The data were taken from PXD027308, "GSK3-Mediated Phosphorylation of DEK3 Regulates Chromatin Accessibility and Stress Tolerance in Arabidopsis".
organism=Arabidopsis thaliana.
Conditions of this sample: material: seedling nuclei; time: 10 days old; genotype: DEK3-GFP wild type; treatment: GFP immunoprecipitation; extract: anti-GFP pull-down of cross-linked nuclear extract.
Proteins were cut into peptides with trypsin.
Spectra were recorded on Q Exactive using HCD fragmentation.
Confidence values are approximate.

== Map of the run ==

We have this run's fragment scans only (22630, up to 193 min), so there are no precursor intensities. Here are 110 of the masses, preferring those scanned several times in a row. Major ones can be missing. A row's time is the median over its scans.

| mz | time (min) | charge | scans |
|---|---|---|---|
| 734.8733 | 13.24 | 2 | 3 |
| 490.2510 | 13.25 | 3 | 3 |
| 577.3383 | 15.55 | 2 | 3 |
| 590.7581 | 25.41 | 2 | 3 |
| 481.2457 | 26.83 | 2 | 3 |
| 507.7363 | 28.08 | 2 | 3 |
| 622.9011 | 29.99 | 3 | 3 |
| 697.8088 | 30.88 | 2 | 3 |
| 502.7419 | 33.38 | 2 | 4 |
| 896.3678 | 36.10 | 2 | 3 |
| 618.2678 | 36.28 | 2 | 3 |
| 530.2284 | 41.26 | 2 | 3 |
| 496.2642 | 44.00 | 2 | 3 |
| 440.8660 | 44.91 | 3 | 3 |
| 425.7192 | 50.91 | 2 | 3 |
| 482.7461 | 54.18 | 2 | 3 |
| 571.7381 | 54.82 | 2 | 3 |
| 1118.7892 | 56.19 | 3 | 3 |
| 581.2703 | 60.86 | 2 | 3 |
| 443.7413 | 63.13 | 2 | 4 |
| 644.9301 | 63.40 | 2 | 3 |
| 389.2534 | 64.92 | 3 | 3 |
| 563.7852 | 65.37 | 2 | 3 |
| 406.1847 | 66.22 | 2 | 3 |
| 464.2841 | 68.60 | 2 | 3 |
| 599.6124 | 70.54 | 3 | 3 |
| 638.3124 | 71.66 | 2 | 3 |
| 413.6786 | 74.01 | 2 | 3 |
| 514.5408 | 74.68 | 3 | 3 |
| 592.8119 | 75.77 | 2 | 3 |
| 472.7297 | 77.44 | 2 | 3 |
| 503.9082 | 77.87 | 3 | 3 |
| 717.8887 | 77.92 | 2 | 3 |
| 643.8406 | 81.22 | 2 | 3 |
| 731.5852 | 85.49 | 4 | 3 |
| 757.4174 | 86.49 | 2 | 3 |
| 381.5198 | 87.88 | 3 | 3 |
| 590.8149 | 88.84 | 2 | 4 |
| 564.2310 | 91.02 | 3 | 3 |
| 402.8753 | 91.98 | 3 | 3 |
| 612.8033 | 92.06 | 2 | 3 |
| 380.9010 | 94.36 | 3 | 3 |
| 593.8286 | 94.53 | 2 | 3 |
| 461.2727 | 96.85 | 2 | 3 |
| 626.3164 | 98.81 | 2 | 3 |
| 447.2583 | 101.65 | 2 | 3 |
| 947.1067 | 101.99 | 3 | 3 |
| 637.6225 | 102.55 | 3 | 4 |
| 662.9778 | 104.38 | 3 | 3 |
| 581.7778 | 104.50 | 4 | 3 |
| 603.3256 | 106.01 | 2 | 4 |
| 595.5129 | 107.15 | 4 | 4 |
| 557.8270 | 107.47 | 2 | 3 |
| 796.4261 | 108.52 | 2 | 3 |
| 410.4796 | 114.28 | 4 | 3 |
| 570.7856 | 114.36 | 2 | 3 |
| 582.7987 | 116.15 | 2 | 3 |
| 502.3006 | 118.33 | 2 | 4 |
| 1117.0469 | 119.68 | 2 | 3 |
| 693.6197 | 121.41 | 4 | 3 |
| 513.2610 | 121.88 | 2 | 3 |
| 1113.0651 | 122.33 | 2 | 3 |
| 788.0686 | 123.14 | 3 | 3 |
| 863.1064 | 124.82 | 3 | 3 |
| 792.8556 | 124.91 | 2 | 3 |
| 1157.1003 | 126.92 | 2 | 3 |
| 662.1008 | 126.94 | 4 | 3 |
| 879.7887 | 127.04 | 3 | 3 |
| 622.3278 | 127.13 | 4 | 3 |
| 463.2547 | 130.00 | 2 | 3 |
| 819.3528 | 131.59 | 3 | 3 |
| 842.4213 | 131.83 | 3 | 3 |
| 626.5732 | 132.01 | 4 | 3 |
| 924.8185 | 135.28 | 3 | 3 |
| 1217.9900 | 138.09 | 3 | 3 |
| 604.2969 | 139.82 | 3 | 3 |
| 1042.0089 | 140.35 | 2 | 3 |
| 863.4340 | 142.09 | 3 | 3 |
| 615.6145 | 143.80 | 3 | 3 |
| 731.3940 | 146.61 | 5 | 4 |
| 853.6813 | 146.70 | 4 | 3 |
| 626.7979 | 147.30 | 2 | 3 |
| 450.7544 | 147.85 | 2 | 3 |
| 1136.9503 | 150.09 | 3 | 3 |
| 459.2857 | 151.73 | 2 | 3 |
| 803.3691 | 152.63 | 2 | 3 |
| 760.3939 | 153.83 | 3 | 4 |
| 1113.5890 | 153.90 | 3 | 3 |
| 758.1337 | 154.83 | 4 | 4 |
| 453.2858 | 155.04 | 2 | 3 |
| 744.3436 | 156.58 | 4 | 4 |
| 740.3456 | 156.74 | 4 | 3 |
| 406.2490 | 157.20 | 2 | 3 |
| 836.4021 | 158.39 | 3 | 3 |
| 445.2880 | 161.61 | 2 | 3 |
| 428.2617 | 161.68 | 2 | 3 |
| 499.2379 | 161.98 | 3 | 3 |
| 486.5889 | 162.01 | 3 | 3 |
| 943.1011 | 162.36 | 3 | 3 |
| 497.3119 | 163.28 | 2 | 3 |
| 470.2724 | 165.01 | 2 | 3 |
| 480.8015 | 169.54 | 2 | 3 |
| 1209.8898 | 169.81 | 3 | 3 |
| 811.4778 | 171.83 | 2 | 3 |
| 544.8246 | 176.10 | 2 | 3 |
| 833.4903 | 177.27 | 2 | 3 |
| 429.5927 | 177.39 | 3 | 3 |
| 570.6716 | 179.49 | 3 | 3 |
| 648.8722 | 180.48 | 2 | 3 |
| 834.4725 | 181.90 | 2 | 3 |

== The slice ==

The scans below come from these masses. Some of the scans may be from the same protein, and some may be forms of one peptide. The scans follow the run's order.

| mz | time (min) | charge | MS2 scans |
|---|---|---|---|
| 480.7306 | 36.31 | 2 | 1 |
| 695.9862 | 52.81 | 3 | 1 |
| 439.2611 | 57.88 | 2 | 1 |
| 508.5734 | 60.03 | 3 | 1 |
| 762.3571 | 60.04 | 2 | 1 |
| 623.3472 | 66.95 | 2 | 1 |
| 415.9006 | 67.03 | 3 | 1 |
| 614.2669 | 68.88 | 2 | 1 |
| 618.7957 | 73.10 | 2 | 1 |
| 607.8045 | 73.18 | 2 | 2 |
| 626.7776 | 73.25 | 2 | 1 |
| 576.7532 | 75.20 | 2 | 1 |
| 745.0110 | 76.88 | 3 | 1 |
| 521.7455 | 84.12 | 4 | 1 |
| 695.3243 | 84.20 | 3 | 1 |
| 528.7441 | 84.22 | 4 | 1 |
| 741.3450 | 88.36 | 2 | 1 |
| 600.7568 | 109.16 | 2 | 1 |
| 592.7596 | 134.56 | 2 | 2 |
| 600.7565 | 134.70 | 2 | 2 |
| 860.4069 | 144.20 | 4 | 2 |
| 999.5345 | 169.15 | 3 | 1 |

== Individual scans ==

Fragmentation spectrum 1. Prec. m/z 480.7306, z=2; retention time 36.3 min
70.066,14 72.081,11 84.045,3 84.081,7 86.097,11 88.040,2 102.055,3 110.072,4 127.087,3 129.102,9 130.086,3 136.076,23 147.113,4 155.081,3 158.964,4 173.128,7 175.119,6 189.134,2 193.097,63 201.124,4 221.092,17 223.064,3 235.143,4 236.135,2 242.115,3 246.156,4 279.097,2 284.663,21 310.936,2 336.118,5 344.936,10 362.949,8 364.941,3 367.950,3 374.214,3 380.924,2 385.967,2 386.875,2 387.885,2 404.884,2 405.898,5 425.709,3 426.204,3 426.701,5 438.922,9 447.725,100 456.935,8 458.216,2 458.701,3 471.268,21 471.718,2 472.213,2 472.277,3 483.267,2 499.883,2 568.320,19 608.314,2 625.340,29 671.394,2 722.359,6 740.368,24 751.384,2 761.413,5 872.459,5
Matches:
1) GYDGPPQGR(+14.02) | 85%
Protein: DNA/RNA-binding protein Alba-like domain-containing protein (AN1_LOCUS6637, A0A654EPD5)
Identified fragments: 70.066 (imm P) | 84.045 (imm Q-NH3) | 88.040 (imm D) | 127.087 (int(GP-CO)) | 136.076 (imm Y) | 155.081 (int(GP)) | 189.134 (y1) | 193.097 (a2) | 221.092 (b2) | 236.135 (y4^2+) | 246.156 (y2) | 279.097 (int(YD)) | 284.663 (y5^2+) | 336.118 (b3) | 374.214 (y3) | 471.268 (y4) | 472.213 (parent-NH3^2+) | 568.320 (y5) | 608.314 (y6-NH3) | 625.340 (y6) | 722.359 (y7-H2O) | 740.368 (y7)

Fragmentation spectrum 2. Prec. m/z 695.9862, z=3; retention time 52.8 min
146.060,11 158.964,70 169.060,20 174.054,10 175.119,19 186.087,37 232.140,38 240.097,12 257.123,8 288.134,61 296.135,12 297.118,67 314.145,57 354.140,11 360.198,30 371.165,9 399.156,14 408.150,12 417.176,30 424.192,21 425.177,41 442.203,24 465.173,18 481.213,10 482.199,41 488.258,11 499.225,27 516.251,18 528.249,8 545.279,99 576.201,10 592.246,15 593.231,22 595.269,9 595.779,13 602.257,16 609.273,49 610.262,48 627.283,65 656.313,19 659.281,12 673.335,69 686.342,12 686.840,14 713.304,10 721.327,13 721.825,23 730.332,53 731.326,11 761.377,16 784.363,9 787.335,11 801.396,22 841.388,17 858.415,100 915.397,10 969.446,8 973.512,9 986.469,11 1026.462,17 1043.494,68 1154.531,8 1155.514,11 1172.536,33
Matches:
1) QGQQGQPW(+3.99)EGQGQQGQQGR | 90%
Protein: 12S seed storage protein CRC (CRC, Q96318)
Identified fragments: 169.060 (b2-NH3) | 175.119 (y1) | 186.087 (b2) | 232.140 (y2) | 257.123 (int(QQ)) | 288.134 (int(PW(+3.99))) | 296.135 (b3-H2O) | 297.118 (b3-NH3) | 314.145 (b3) | 360.198 (y3) | 371.165 (int(GQQG)) | 417.176 (int(PW(+3.99)E)) | 424.192 (b4-H2O) | 425.177 (b4-NH3) | 442.203 (b4) | 481.213 (b5-H2O) | 482.199 (b5-NH3) | 488.258 (y4) | 499.225 (b5) | 528.249 (y5-NH3) | 545.279 (y5) | 602.257 (int(PW(+3.99)EGQ)) | 609.273 (b6-H2O) | 610.262 (b6-NH3) | 627.283 (b6) | 656.313 (y6-NH3) | 659.281 (int(PW(+3.99)EGQG)) | 673.335 (y6) | 721.327 (y13-H2O^2+) | 721.825 (y13-NH3^2+) | 730.332 (y13^2+) | 784.363 (y7-NH3) | 801.396 (y7) | 841.388 (y8-NH3) | 858.415 (y8) | 969.446 (y9-NH3) | 986.469 (y9) | 1026.462 (y10-NH3) | 1043.494 (y10) | 1154.531 (y11-H2O) | 1155.514 (y11-NH3) | 1172.536 (y11)

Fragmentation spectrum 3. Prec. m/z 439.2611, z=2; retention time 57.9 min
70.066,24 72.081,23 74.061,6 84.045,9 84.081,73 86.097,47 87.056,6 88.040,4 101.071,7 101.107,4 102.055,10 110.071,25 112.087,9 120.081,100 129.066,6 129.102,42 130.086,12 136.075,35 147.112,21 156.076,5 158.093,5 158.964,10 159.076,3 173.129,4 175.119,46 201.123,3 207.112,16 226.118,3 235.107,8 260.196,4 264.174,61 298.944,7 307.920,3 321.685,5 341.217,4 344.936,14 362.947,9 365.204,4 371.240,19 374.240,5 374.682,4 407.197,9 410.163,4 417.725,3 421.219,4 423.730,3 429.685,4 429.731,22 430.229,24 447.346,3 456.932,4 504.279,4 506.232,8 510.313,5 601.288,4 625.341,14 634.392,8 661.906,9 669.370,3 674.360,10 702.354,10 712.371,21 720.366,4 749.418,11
Matches:
1) KDFINLK | 95%
Protein: Serine carboxypeptidase-like 34 (SCPL34, Q0WPR4)
Identified fragments: 84.081 (imm K-NH3) | 86.097 (imm L/I) | 87.056 (imm N) | 88.040 (imm D) | 101.107 (a1) | 120.081 (imm F) | 129.102 (y1-H2O) | 130.086 (y1-NH3) | 147.112 (y1) | 226.118 (b2-H2O) | 260.196 (y2) | 341.217 (int(INL)) | 374.240 (y3) | 504.279 (b4) | 634.392 (y5) | 749.418 (y6)

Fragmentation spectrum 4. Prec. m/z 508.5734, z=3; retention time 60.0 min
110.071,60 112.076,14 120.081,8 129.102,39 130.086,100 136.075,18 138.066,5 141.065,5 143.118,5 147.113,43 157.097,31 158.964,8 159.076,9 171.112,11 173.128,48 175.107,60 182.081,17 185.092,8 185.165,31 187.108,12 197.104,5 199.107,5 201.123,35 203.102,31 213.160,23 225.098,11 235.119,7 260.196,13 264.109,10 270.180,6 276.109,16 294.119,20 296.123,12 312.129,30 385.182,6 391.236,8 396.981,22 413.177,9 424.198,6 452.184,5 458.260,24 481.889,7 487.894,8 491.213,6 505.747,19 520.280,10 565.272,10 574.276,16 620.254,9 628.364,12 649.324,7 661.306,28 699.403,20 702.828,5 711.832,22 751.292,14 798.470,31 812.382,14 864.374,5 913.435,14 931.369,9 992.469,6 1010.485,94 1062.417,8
Matches:
1) TTSSHPTYEEMIK | 99%
Protein: Histone H1.2 (At2g30620, P26569)
Identified fragments: 110.071 (imm H) | 129.102 (y1-H2O) | 130.086 (y1-NH3) | 136.075 (imm Y) | 147.113 (y1) | 171.112 (int(PT-CO)) | 175.107 (a2) | 185.092 (b2-H2O) | 197.104 (int(SH-CO)) | 199.107 (int(PT)) | 203.102 (b2) | 225.098 (int(SH)) | 235.119 (int(HP)) | 260.196 (y2) | 294.119 (int(SSH-H2O)) | 312.129 (int(SSH)) | 391.236 (y3) | 413.177 (int(TSSH)) | 491.213 (int(PTYE)) | 505.747 (y8^2+) | 520.280 (y4) | 565.272 (y9-H2O^2+) | 574.276 (y9^2+) | 620.254 (int(PTYEE)) | 649.324 (y5) | 661.306 (y11^2+) | 702.828 (y12-H2O^2+) | 711.832 (y12^2+) | 751.292 (int(PTYEEM)) | 812.382 (y6) | 913.435 (y7) | 992.469 (y8-H2O) | 1010.485 (y8)

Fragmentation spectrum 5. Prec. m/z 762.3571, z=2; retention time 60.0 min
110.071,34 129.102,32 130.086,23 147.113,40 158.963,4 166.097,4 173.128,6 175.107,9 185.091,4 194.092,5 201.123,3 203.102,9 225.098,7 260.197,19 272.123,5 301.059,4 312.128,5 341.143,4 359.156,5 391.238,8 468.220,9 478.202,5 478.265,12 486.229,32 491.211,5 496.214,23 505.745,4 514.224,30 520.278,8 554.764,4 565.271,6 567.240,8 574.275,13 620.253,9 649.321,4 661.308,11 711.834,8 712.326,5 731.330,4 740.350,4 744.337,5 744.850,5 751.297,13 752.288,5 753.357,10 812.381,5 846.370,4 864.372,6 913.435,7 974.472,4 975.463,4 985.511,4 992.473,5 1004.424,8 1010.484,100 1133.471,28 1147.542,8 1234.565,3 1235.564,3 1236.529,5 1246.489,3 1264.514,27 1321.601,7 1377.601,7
The same neutral mass as scan 4, at another charge and at about the same time. Recurring here: scan 4's y5, y6, y7, y8, y8^2+, y9^2+, y11^2+ and y12^2+.
Matches:
1) TTSSHPTYEEMIK | 99%
Protein: Histone H1.2 (At2g30620, P26569)
Identified fragments: 110.071 (imm H) | 129.102 (y1-H2O) | 130.086 (y1-NH3) | 147.113 (y1) | 175.107 (a2) | 185.091 (b2-H2O) | 203.102 (b2) | 225.098 (int(SH)) | 260.197 (y2) | 272.123 (b3-H2O) | 312.128 (int(SSH)) | 359.156 (b4-H2O) | 391.238 (y3) | 486.229 (a5) | 491.211 (int(PTYE)) | 496.214 (b5-H2O) | 505.745 (y8^2+) | 514.224 (b5) | 520.278 (y4) | 565.271 (y9-H2O^2+) | 567.240 (b10^2+) | 574.275 (y9^2+) | 620.253 (int(PTYEE)) | 649.321 (y5) | 661.308 (y11^2+) | 711.834 (y12^2+) | 712.326 (b7) | 751.297 (int(PTYEEM)) | 753.357 (parent-H2O^2+) | 812.381 (y6) | 913.435 (y7) | 992.473 (y8-H2O) | 1004.424 (b9) | 1010.484 (y8) | 1133.471 (b10) | 1147.542 (y9) | 1234.565 (y10) | 1235.564 (y10 13C) | 1246.489 (b11-H2O) | 1264.514 (b11) | 1321.601 (y11) | 1377.601 (b12)

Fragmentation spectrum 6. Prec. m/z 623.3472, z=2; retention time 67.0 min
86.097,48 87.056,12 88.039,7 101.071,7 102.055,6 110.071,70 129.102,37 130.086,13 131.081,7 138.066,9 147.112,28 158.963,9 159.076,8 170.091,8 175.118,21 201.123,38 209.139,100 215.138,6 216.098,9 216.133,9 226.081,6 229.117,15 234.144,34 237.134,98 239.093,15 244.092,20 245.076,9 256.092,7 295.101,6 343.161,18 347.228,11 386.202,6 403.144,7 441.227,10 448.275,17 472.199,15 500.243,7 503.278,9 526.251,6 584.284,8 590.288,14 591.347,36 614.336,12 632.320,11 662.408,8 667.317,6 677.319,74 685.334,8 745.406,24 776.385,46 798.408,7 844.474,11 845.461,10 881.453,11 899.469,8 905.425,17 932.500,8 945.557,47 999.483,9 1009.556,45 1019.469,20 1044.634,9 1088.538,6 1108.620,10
Matches:
1) HVSM(+15.99)ITITLSK | 99%
Protein: DNA/RNA-binding protein Alba-like domain-containing protein (AN1_LOCUS6637, A0A654EPD5)
Identified fragments: 86.097 (imm L/I) | 110.071 (imm H) | 129.102 (y1-H2O) | 130.086 (y1-NH3) | 147.112 (y1) | 201.123 (int(LS)) | 209.139 (a2) | 215.138 (int(IT)) | 216.133 (y2-H2O) | 234.144 (y2) | 237.134 (b2) | 347.228 (y3) | 441.227 (b8-H2O^2+) | 448.275 (y4) | 584.284 (b5) | 591.347 (parent-CH4SO^2+) | 614.336 (parent-H2O^2+) | 662.408 (y6) | 667.317 (b6-H2O) | 685.334 (b6) | 798.408 (b7) | 881.453 (b8-H2O) | 899.469 (b8) | 945.557 (y9-CH4SO) | 1009.556 (y9) | 1108.620 (y10)

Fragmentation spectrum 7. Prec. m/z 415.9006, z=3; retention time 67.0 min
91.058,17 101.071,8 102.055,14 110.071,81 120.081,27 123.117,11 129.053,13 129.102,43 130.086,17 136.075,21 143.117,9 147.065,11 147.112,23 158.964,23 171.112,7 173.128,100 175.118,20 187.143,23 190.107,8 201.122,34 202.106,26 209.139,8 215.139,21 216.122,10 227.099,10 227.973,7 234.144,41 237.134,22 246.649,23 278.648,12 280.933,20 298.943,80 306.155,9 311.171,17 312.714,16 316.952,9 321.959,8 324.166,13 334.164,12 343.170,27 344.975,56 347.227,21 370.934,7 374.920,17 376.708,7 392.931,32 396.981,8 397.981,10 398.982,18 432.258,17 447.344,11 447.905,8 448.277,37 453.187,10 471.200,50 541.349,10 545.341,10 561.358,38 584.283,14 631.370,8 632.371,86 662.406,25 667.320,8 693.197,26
Same neutral mass as scan 6, in a different charge state and at about the same time. The peaks in common include scan 6's b2, b5, y1, y2, y3, y4 and y6.
Matches:
1) HVSM(+15.99)ITITLSK | 99%
Protein: DNA/RNA-binding protein Alba-like domain-containing protein (AN1_LOCUS6637, A0A654EPD5)
Identified fragments: 110.071 (imm H) | 129.102 (y1-H2O) | 130.086 (y1-NH3) | 147.112 (y1) | 209.139 (a2) | 227.099 (b4-H2O^2+) | 234.144 (y2) | 237.134 (b2) | 306.155 (b3-H2O) | 324.166 (b3) | 334.164 (b6-H2O^2+) | 343.170 (b6^2+) | 347.227 (y3) | 448.277 (y4) | 453.187 (b4-H2O) | 471.200 (b4) | 561.358 (y5) | 584.283 (b5) | 662.406 (y6) | 667.320 (b6-H2O)

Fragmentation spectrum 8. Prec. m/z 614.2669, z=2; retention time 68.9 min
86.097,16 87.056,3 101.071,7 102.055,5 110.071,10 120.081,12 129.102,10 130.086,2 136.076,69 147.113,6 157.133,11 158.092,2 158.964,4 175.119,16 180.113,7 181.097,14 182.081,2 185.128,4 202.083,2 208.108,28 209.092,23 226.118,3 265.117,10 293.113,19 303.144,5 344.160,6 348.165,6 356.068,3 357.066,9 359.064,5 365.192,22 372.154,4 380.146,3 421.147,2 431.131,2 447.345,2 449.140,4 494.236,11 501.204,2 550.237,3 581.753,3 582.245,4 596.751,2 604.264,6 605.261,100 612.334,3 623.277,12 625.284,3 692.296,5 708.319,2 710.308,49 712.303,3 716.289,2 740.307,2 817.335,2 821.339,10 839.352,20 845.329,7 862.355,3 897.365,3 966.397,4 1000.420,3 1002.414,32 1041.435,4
Matches:
1) QPYESEEW(+3.99)R | 90%
Protein: 12S seed storage protein CRC (CRC, Q96318)
Identified fragments: 101.071 (a1) | 102.055 (imm E) | 136.076 (imm Y) | 158.092 (y1-NH3) | 175.119 (y1) | 208.108 (b2-H2O) | 209.092 (b2-NH3) | 226.118 (b2) | 265.117 (int(YE-CO)) | 293.113 (int(YE)) | 348.165 (y2-NH3) | 365.192 (y2) | 372.154 (b3-NH3) | 380.146 (int(YES)) | 494.236 (y3) | 550.237 (y8^2+) | 605.261 (b5) | 623.277 (y4) | 692.296 (y5-H2O) | 710.308 (y5) | 716.289 (b6-H2O) | 821.339 (y6-H2O) | 839.352 (y6) | 845.329 (b7-H2O) | 1002.414 (y7)

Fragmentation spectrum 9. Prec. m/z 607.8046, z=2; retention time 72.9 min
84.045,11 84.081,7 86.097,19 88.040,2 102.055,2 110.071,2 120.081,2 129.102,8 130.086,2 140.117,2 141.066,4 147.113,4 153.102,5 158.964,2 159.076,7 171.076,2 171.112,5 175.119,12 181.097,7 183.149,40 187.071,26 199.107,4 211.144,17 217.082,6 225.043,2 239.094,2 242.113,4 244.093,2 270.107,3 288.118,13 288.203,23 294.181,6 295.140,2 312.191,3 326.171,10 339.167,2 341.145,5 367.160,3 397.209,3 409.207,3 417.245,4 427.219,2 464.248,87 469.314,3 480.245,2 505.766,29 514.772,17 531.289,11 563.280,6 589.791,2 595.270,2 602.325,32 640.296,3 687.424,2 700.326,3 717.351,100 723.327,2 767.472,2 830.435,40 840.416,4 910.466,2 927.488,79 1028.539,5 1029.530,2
Matches:
1) ADTPIDANEIR | 99%
Protein: DNA/RNA-binding protein Alba-like domain-containing protein (AN1_LOCUS6637, A0A654EPD5)
Identified fragments: 84.045 (imm E-H2O) | 86.097 (imm L/I) | 88.040 (imm D) | 102.055 (imm E) | 159.076 (a2) | 171.112 (int(TP-CO)) | 175.119 (y1) | 181.097 (int(TP-H2O)) | 183.149 (int(PI-CO)) | 187.071 (b2) | 199.107 (int(TP)) | 211.144 (int(PI)) | 217.082 (int(DT)) | 244.093 (int(NE)) | 270.107 (b3-H2O) | 288.118 (b3) | 288.203 (y2) | 294.181 (int(TPI-H2O)) | 312.191 (int(TPI)) | 326.171 (int(PID)) | 367.160 (b4-H2O) | 397.209 (int(PIDA)) | 417.245 (y3) | 427.219 (int(DTPI)) | 464.248 (y8^2+) | 480.245 (b5-H2O) | 505.766 (y9-H2O^2+) | 514.772 (y9^2+) | 531.289 (y4) | 563.280 (y10-H2O^2+) | 595.270 (b6-H2O) | 602.325 (y5) | 640.296 (int(PIDANE)) | 700.326 (y6-NH3) | 717.351 (y6) | 830.435 (y7) | 910.466 (y8-NH3) | 927.488 (y8) | 1028.539 (y9)

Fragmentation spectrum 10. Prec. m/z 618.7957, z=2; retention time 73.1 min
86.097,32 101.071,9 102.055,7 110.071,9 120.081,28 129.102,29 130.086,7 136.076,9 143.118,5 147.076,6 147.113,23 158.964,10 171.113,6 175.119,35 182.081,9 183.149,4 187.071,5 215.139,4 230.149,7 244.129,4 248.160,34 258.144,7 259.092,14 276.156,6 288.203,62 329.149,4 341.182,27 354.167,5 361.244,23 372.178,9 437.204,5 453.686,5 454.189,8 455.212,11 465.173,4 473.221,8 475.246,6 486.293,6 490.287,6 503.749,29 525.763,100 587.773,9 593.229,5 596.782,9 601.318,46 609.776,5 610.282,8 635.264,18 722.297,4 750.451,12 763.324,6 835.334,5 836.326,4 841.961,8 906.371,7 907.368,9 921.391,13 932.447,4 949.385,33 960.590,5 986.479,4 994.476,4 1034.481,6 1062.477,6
Matches: unassigned

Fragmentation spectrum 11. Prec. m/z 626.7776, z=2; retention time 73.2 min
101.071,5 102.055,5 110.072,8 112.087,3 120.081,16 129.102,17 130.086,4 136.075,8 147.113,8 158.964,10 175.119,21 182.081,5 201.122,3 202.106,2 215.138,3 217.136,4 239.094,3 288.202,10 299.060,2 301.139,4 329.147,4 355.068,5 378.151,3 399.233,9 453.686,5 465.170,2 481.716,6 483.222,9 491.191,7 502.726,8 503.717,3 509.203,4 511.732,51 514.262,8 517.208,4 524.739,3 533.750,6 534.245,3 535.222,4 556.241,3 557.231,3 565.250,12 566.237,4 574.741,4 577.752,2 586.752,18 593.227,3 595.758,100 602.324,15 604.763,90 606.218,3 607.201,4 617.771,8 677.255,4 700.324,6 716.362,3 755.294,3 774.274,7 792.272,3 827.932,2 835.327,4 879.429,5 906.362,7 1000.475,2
Compared with scan 9, the neutral mass is about 37.95 Da heavier. Shared peaks include scan 9's y1, y2 and y5. Shifted by that mass, divided by the ion's charge: that scan's y6 to 755.294, y8^2+ to 483.222, y9^2+ to 533.750.
Matches:
1) ADTPIDANEIR with a calcium ion in place of two protons (+37.947 Da) (unlocalised) | 90%
Protein: DNA/RNA-binding protein Alba-like domain-containing protein (AN1_LOCUS6637, A0A654EPD5)
Identified fragments: 102.055 (imm E) | 112.087 (imm R-NH3) | 175.119 (y1) | 288.202 (y2) | 378.151 (y6^2+) | 399.233 (y3-H2O) | 483.222 (y8^2+) | 514.262 (y4-NH3) | 524.739 (y9-H2O^2+) | 533.750 (y9^2+) | 602.324 (y5) | 617.771 (parent-H2O^2+) | 755.294 (y6)

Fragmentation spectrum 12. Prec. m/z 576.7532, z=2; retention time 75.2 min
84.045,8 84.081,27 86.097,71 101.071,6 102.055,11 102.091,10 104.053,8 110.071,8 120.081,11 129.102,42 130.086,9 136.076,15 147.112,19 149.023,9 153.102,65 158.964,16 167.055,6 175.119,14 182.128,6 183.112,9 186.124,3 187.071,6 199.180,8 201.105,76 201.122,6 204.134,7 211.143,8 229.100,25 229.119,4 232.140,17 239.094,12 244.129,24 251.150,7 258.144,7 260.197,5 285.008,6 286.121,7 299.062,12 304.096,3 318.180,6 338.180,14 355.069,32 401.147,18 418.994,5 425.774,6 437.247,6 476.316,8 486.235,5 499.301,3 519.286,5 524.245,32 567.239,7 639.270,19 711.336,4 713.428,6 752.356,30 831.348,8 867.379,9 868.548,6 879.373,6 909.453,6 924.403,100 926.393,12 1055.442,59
Matches:
1) PMGDIDYEGR | 99%
Protein: DNA/RNA-binding protein Alba-like domain-containing protein (AN1_LOCUS6637, A0A654EPD5)
Identified fragments: 84.045 (imm E-H2O) | 86.097 (imm L/I) | 102.055 (imm E) | 104.053 (imm M) | 136.076 (imm Y) | 175.119 (y1) | 187.071 (int(EG)) | 201.105 (a2) | 201.122 (int(DI-CO)) | 229.100 (b2) | 229.119 (int(DI)) | 232.140 (y2) | 286.121 (b3) | 304.096 (int(MGD)) | 401.147 (b4) | 524.245 (y4) | 639.270 (y5) | 752.356 (y6) | 867.379 (y7) | 924.403 (y8) | 1055.442 (y9)

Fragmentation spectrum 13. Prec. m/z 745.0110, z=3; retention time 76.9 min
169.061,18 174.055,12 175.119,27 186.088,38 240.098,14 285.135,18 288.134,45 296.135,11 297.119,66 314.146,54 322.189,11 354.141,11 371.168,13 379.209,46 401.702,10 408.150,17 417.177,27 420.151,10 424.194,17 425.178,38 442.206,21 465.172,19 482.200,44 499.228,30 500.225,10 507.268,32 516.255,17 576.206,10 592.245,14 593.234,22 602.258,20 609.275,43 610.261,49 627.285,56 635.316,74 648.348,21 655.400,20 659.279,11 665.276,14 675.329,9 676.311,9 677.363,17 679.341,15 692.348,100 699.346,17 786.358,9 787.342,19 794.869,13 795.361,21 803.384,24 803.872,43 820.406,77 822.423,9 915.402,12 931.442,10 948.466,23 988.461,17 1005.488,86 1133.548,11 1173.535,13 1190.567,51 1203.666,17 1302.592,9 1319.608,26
Matches:
1) QGQQGQPW(+3.99)EGQGQQGQQGFR | 90%
Protein: 12S seed storage protein CRC (CRC, Q96318)
Identified fragments: 169.061 (b2-NH3) | 175.119 (y1) | 186.088 (b2) | 288.134 (int(PW(+3.99))) | 296.135 (b3-H2O) | 297.119 (b3-NH3) | 314.146 (b3) | 322.189 (y2) | 371.168 (int(GQQG)) | 379.209 (y3) | 417.177 (int(PW(+3.99)E)) | 424.194 (b4-H2O) | 425.178 (b4-NH3) | 442.206 (b4) | 482.200 (b5-NH3) | 499.228 (b5) | 507.268 (y4) | 602.258 (int(PW(+3.99)EGQ)) | 609.275 (b6-H2O) | 610.261 (b6-NH3) | 627.285 (b6) | 659.279 (int(PW(+3.99)EGQG)) | 692.348 (y6) | 794.869 (y14-H2O^2+) | 795.361 (y14-NH3^2+) | 803.384 (y7-NH3) | 803.872 (y14^2+) | 820.406 (y7) | 931.442 (y8-NH3) | 948.466 (y8) | 988.461 (y9-NH3) | 1005.488 (y9) | 1133.548 (y10) | 1173.535 (y11-NH3) | 1190.567 (y11) | 1302.592 (y12-NH3) | 1319.608 (y12)

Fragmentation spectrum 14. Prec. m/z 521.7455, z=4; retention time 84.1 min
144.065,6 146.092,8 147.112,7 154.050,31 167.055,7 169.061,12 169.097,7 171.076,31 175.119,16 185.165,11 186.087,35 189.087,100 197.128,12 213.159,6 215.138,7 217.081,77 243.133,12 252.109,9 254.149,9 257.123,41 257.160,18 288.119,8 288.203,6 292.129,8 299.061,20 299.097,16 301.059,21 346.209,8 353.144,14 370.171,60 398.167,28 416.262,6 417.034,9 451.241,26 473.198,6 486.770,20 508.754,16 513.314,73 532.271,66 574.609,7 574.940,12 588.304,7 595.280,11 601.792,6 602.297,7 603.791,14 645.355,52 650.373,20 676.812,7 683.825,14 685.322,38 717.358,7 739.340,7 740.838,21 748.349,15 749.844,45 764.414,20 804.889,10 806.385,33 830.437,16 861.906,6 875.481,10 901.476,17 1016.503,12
Matches:
1) SEAGQIEYW(+3.99)DHNHPQLR | 90%
Protein: 12S seed storage protein CRC (CRC, Q96318)
Identified fragments: 175.119 (y1) | 186.087 (int(GQ)) | 189.087 (a2) | 215.138 (int(IE-CO)) | 217.081 (b2) | 243.133 (int(IE)) | 252.109 (int(HN)) | 257.123 (int(AGQ)) | 257.160 (y4^2+) | 288.119 (b3) | 288.203 (y2) | 416.262 (y3) | 451.241 (y7^2+) | 473.198 (b5) | 508.754 (y8^2+) | 513.314 (y4) | 595.280 (y9-NH3^2+) | 603.791 (y9^2+) | 650.373 (y5) | 676.812 (y10-NH3^2+) | 685.322 (y10^2+) | 740.838 (y11-H2O^2+) | 749.844 (y11^2+) | 764.414 (y6) | 806.385 (y12^2+) | 861.906 (y13-NH3^2+) | 901.476 (y7) | 1016.503 (y8)

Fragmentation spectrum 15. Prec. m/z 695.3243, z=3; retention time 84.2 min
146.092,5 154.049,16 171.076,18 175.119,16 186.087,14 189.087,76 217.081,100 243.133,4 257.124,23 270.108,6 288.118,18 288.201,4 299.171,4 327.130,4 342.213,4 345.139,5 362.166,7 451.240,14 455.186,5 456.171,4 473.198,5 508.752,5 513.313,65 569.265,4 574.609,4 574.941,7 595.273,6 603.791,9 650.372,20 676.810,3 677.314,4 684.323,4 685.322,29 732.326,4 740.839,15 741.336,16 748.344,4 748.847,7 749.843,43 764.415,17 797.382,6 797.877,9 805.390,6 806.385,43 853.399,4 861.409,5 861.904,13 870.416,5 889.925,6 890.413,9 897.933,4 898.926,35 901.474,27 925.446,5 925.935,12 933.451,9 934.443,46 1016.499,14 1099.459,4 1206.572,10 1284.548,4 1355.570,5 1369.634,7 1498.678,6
The same neutral mass as scan 14, at another charge and at about the same time. Shared peaks include scan 14's y7, y7^2+, y8, y8^2+, y9^2+, y10^2+, y11^2+ and y12^2+.
Matches:
1) SEAGQIEYW(+3.99)DHNHPQLR | 90%
Protein: 12S seed storage protein CRC (CRC, Q96318)
Identified fragments: 175.119 (y1) | 186.087 (int(GQ)) | 189.087 (a2) | 217.081 (b2) | 243.133 (int(IE)) | 257.124 (int(AGQ)) | 270.108 (b3-H2O) | 288.118 (b3) | 288.201 (y2) | 299.171 (int(GQI)) | 327.130 (b4-H2O) | 345.139 (b4) | 451.240 (y7^2+) | 455.186 (b5-H2O) | 456.171 (b5-NH3) | 473.198 (b5) | 508.752 (y8^2+) | 513.313 (y4) | 595.273 (y9-NH3^2+) | 603.791 (y9^2+) | 650.372 (y5) | 676.810 (y10-NH3^2+) | 677.314 (y10-NH3^2+ 13C) | 685.322 (y10^2+) | 740.839 (y11-H2O^2+) | 741.336 (y11-NH3^2+) | 749.843 (y11^2+) | 764.415 (y6) | 797.382 (y12-H2O^2+) | 797.877 (y12-NH3^2+) | 806.385 (y12^2+) | 861.409 (y13-H2O^2+) | 861.904 (y13-NH3^2+) | 870.416 (y13^2+) | 889.925 (y14-H2O^2+) | 890.413 (y14-NH3^2+) | 898.926 (y14^2+) | 901.474 (y7) | 925.446 (y15-H2O^2+) | 925.935 (y15-NH3^2+) | 934.443 (y15^2+) | 1016.499 (y8) | 1206.572 (y9) | 1369.634 (y10) | 1498.678 (y11)

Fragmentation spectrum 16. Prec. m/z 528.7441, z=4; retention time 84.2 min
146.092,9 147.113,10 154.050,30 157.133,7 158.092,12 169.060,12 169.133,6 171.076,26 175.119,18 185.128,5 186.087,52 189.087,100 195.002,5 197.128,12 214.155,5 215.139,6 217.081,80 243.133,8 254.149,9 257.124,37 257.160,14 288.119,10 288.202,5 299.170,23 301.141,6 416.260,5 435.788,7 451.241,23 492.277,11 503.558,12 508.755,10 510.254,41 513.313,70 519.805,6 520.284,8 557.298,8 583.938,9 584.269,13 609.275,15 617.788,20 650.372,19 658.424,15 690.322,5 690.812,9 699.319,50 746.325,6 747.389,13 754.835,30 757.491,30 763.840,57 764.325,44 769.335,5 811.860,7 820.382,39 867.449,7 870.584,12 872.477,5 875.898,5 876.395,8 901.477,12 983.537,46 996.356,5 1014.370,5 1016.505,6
Relative to scan 14, the neutral mass is about 27.99 Da heavier. The peaks in common include scan 14's y3, y4, y4^2+, y5, y7, y7^2+, y8 and y8^2+. Moved by the same mass, divided by the ion's charge: that scan's y9^2+ to 617.788, y10^2+ to 699.319, y11^2+ to 763.840, y12^2+ to 820.382.
Matches:
1) SEAGQIEYW(+31.99)DHNHPQLR | 90%
Protein: 12S seed storage protein CRC (CRC, Q96318)
Identified fragments: 158.092 (y1-NH3) | 175.119 (y1) | 186.087 (int(GQ)) | 189.087 (a2) | 215.139 (int(IE-CO)) | 217.081 (b2) | 243.133 (int(IE)) | 257.124 (int(AGQ)) | 257.160 (y4^2+) | 288.119 (b3) | 288.202 (y2) | 299.170 (int(GQI)) | 416.260 (y3) | 451.241 (y7^2+) | 508.755 (y8^2+) | 513.313 (y4) | 609.275 (y9-NH3^2+) | 617.788 (y9^2+) | 650.372 (y5) | 690.812 (y10-NH3^2+) | 699.319 (y10^2+) | 747.389 (y6-NH3) | 754.835 (y11-H2O^2+) | 763.840 (y11^2+) | 820.382 (y12^2+) | 875.898 (y13-NH3^2+) | 876.395 (y13-NH3^2+ 13C) | 901.477 (y7) | 1016.505 (y8)

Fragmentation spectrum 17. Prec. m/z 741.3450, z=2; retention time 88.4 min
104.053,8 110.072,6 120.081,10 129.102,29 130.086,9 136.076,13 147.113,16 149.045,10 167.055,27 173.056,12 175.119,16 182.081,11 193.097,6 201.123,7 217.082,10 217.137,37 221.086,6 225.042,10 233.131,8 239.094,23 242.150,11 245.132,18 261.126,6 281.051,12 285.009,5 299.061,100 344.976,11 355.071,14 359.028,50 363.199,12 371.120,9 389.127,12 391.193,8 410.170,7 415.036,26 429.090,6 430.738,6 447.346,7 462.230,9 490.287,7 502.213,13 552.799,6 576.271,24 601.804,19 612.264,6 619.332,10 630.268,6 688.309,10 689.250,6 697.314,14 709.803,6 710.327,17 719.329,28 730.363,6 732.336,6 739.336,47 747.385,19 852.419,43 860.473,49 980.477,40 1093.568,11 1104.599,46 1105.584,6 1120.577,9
Matches:
1) GDTDLQLYNASER | 99%
Protein: Peptidyl-prolyl cis-trans isomerase CYP57 (CYP57, Q6Q152)
Identified fragments: 136.076 (imm Y) | 173.056 (b2) | 175.119 (y1) | 371.120 (b4-H2O) | 389.127 (b4) | 391.193 (y3) | 462.230 (y4) | 502.213 (b5) | 576.271 (y5) | 612.264 (b6-H2O) | 630.268 (b6) | 732.336 (parent-H2O^2+) | 739.336 (y6) | 852.419 (y7) | 980.477 (y8) | 1093.568 (y9)

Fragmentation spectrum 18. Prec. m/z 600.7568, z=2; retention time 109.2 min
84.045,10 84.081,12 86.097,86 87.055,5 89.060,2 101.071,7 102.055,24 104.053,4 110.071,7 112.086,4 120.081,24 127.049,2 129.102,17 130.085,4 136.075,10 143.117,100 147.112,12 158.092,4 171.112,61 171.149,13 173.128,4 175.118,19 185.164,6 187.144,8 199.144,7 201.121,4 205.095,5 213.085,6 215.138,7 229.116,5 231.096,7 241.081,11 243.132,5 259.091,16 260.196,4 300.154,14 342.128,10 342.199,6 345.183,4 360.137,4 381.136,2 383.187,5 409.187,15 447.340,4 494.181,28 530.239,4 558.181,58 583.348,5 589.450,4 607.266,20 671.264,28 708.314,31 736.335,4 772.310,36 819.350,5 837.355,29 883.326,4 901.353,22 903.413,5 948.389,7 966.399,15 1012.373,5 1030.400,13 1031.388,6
Matches:
1) GLEETIC[+45.9877]SM[+15.9949]R | 90%
Protein: 12S seed storage protein CRC (CRC, Q96318)
Identified fragments: 84.045 (imm E-H2O) | 86.097 (imm L/I) | 102.055 (imm E) | 104.053 (imm M) | 112.086 (imm R-NH3) | 143.117 (a2) | 158.092 (y1-NH3) | 171.112 (b2) | 175.118 (y1) | 187.144 (int(TI-CO)) | 213.085 (int(ET-H2O)) | 215.138 (int(TI)) | 231.096 (int(ET)) | 241.081 (int(EE-H2O)) | 243.132 (int(LE)) | 259.091 (int(EE)) | 300.154 (b3) | 342.128 (int(EET-H2O)) | 360.137 (int(EET)) | 409.187 (y3) | 494.181 (y4-CH4SO) | 530.239 (b5) | 558.181 (y4) | 607.266 (y5-CH4SO) | 671.264 (y5) | 708.314 (y6-CH4SO) | 772.310 (y6) | 837.355 (y7-CH4SO) | 901.353 (y7) | 966.399 (y8-CH4SO) | 1030.400 (y8)

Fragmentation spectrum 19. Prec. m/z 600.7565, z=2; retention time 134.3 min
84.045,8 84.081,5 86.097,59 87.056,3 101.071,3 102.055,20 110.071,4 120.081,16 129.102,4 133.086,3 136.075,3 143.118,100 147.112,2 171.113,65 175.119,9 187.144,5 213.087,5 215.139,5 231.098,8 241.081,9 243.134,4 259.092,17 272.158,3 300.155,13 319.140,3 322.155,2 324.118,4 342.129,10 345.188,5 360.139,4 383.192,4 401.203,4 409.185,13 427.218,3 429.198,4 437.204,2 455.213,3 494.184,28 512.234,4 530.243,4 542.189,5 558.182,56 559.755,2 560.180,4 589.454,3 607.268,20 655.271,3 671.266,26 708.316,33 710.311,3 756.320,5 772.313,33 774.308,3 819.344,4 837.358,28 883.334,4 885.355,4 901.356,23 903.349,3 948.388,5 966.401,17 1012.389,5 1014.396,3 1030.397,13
Same precursor as scan 18, but 25 min later. Recurring here: scan 18's b5, y1, y3, y4, y5, y6, y7 and y8.
Matches:
1) GLEETIC[+45.9877]SM[+15.9949]R | 90%
Protein: 12S seed storage protein CRC (CRC, Q96318)
Identified fragments: 84.045 (imm E-H2O) | 86.097 (imm L/I) | 102.055 (imm E) | 143.118 (a2) | 171.113 (b2) | 175.119 (y1) | 187.144 (int(TI-CO)) | 213.087 (int(ET-H2O)) | 215.139 (int(TI)) | 231.098 (int(ET)) | 241.081 (int(EE-H2O)) | 243.134 (int(LE)) | 259.092 (int(EE)) | 272.158 (a3) | 300.155 (b3) | 322.155 (y2) | 342.129 (int(EET-H2O)) | 345.188 (y3-CH4SO) | 360.139 (int(EET)) | 401.203 (a4) | 409.185 (y3) | 429.198 (b4) | 494.184 (y4-CH4SO) | 512.234 (b5-H2O) | 530.243 (b5) | 558.182 (y4) | 607.268 (y5-CH4SO) | 671.266 (y5) | 708.316 (y6-CH4SO) | 772.313 (y6) | 774.308 (b7-H2O) | 837.358 (y7-CH4SO) | 901.356 (y7) | 966.401 (y8-CH4SO) | 1012.389 (y8-H2O) | 1030.397 (y8)

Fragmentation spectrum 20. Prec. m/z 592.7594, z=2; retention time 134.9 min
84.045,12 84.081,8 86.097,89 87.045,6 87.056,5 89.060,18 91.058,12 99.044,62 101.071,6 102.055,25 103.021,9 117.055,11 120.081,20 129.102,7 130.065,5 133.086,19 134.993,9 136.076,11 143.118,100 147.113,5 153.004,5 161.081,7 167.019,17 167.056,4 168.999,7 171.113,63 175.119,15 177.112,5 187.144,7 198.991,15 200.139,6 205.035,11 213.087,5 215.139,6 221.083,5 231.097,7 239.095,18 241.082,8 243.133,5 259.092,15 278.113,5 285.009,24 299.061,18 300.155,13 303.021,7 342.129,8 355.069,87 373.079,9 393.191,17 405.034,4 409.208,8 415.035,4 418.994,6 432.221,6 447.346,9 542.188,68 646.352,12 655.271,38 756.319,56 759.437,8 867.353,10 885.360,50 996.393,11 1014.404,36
Relative to scan 19, this peptide measures about 15.99 Da lighter. Shared peaks include scan 19's b2, b3 and y1. Shifted by that mass: that scan's y3 to 393.191, y4 to 542.188, y5 to 655.271, y6 to 756.319, y7 to 885.360.
Matches:
1) GLEETIC[+45.9877]SMR | 90%
Protein: 12S seed storage protein CRC (CRC, Q96318)
Identified fragments: 84.045 (imm E-H2O) | 86.097 (imm L/I) | 102.055 (imm E) | 143.118 (a2) | 171.113 (b2) | 175.119 (y1) | 187.144 (int(TI-CO)) | 213.087 (int(ET-H2O)) | 215.139 (int(TI)) | 231.097 (int(ET)) | 241.082 (int(EE-H2O)) | 243.133 (int(LE)) | 259.092 (int(EE)) | 300.155 (b3) | 393.191 (y3) | 542.188 (y4) | 655.271 (y5) | 756.319 (y6) | 867.353 (y7-H2O) | 885.360 (y7) | 996.393 (y8-H2O) | 1014.404 (y8)

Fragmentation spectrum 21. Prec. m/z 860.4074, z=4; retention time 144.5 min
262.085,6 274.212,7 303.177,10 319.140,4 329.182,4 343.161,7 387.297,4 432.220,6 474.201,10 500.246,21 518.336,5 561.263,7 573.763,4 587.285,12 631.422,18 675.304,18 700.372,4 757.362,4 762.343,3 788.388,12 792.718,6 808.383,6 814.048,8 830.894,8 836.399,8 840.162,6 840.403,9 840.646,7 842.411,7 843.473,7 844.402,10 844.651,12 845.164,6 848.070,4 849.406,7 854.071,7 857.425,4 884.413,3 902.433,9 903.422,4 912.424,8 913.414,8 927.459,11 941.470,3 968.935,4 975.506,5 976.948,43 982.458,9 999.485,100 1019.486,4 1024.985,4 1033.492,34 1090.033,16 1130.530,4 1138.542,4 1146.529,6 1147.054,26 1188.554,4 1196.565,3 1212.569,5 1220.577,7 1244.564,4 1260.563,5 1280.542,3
Matches: not identified

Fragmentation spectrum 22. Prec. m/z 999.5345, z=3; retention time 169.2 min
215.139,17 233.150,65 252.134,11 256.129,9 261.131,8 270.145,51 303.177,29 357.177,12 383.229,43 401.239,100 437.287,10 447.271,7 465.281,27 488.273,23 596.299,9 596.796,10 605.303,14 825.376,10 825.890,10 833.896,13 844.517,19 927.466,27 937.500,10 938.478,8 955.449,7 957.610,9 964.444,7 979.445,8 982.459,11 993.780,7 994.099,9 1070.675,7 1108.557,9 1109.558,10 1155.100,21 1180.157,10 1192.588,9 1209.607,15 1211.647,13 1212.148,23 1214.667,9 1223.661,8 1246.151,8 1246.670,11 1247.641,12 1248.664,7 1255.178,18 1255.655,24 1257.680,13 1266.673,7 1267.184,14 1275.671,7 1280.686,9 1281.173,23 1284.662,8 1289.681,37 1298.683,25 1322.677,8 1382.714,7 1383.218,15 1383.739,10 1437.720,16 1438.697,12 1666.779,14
Matches: unidentified

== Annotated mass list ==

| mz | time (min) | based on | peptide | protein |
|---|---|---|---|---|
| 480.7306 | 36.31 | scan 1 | GYDGPPQGR(+14.02) | DNA/RNA-binding protein Alba-like domain-containing protein (A0A654EPD5) |
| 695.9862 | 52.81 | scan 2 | QGQQGQPW(+3.99)EGQGQQGQQGR | CRC |
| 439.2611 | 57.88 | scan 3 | KDFINLK | SCPL34 |
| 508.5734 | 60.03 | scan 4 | TTSSHPTYEEMIK | At2g30620 |
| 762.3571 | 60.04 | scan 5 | TTSSHPTYEEMIK | At2g30620 |
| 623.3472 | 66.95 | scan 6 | HVSM(+15.99)ITITLSK | DNA/RNA-binding protein Alba-like domain-containing protein (A0A654EPD5) |
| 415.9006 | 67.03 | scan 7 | HVSM(+15.99)ITITLSK | DNA/RNA-binding protein Alba-like domain-containing protein (A0A654EPD5) |
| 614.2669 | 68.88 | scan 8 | QPYESEEW(+3.99)R | CRC |
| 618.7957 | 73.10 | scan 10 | unlabelled | - |
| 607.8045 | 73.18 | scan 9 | ADTPIDANEIR | DNA/RNA-binding protein Alba-like domain-containing protein (A0A654EPD5) |
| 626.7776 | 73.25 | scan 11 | ADTPIDANEIR + a calcium ion in place of two protons (+37.947 Da) (site open) | DNA/RNA-binding protein Alba-like domain-containing protein (A0A654EPD5) |
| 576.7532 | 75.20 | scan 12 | PMGDIDYEGR | DNA/RNA-binding protein Alba-like domain-containing protein (A0A654EPD5) |
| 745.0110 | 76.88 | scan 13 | QGQQGQPW(+3.99)EGQGQQGQQGFR | CRC |
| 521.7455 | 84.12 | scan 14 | SEAGQIEYW(+3.99)DHNHPQLR | CRC |
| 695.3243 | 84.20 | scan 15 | SEAGQIEYW(+3.99)DHNHPQLR | CRC |
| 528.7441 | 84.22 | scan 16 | SEAGQIEYW(+31.99)DHNHPQLR | CRC |
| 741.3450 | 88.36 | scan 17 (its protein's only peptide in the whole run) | GDTDLQLYNASER | CYP57 (rests on one peptide) |
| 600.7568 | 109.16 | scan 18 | GLEETIC[+45.9877]SM[+15.9949]R | CRC |
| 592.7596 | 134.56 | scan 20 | GLEETIC[+45.9877]SMR | CRC |
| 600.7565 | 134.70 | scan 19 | GLEETIC[+45.9877]SM[+15.9949]R | CRC |
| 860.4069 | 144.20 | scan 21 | unlabelled | - |
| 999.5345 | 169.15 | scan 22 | unlabelled | - |

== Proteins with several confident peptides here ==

- Scans 1, 6, 7, 9, 11 and 12: 4 peptides of DNA/RNA-binding protein Alba-like domain-containing protein (AN1_LOCUS6637, A0A654EPD5). These scans cover residues 12-22, 104-114, 135-144 and 267-275 of its 350 residues.
- Scans 2, 8, 13, 14, 15, 16, 18, 19 and 20: 5 peptides of 12S seed storage protein CRC (CRC, Q96318). These scans cover residues 53-69, 136-154, 171-190, 317-325 and 334-343 of its 524 residues.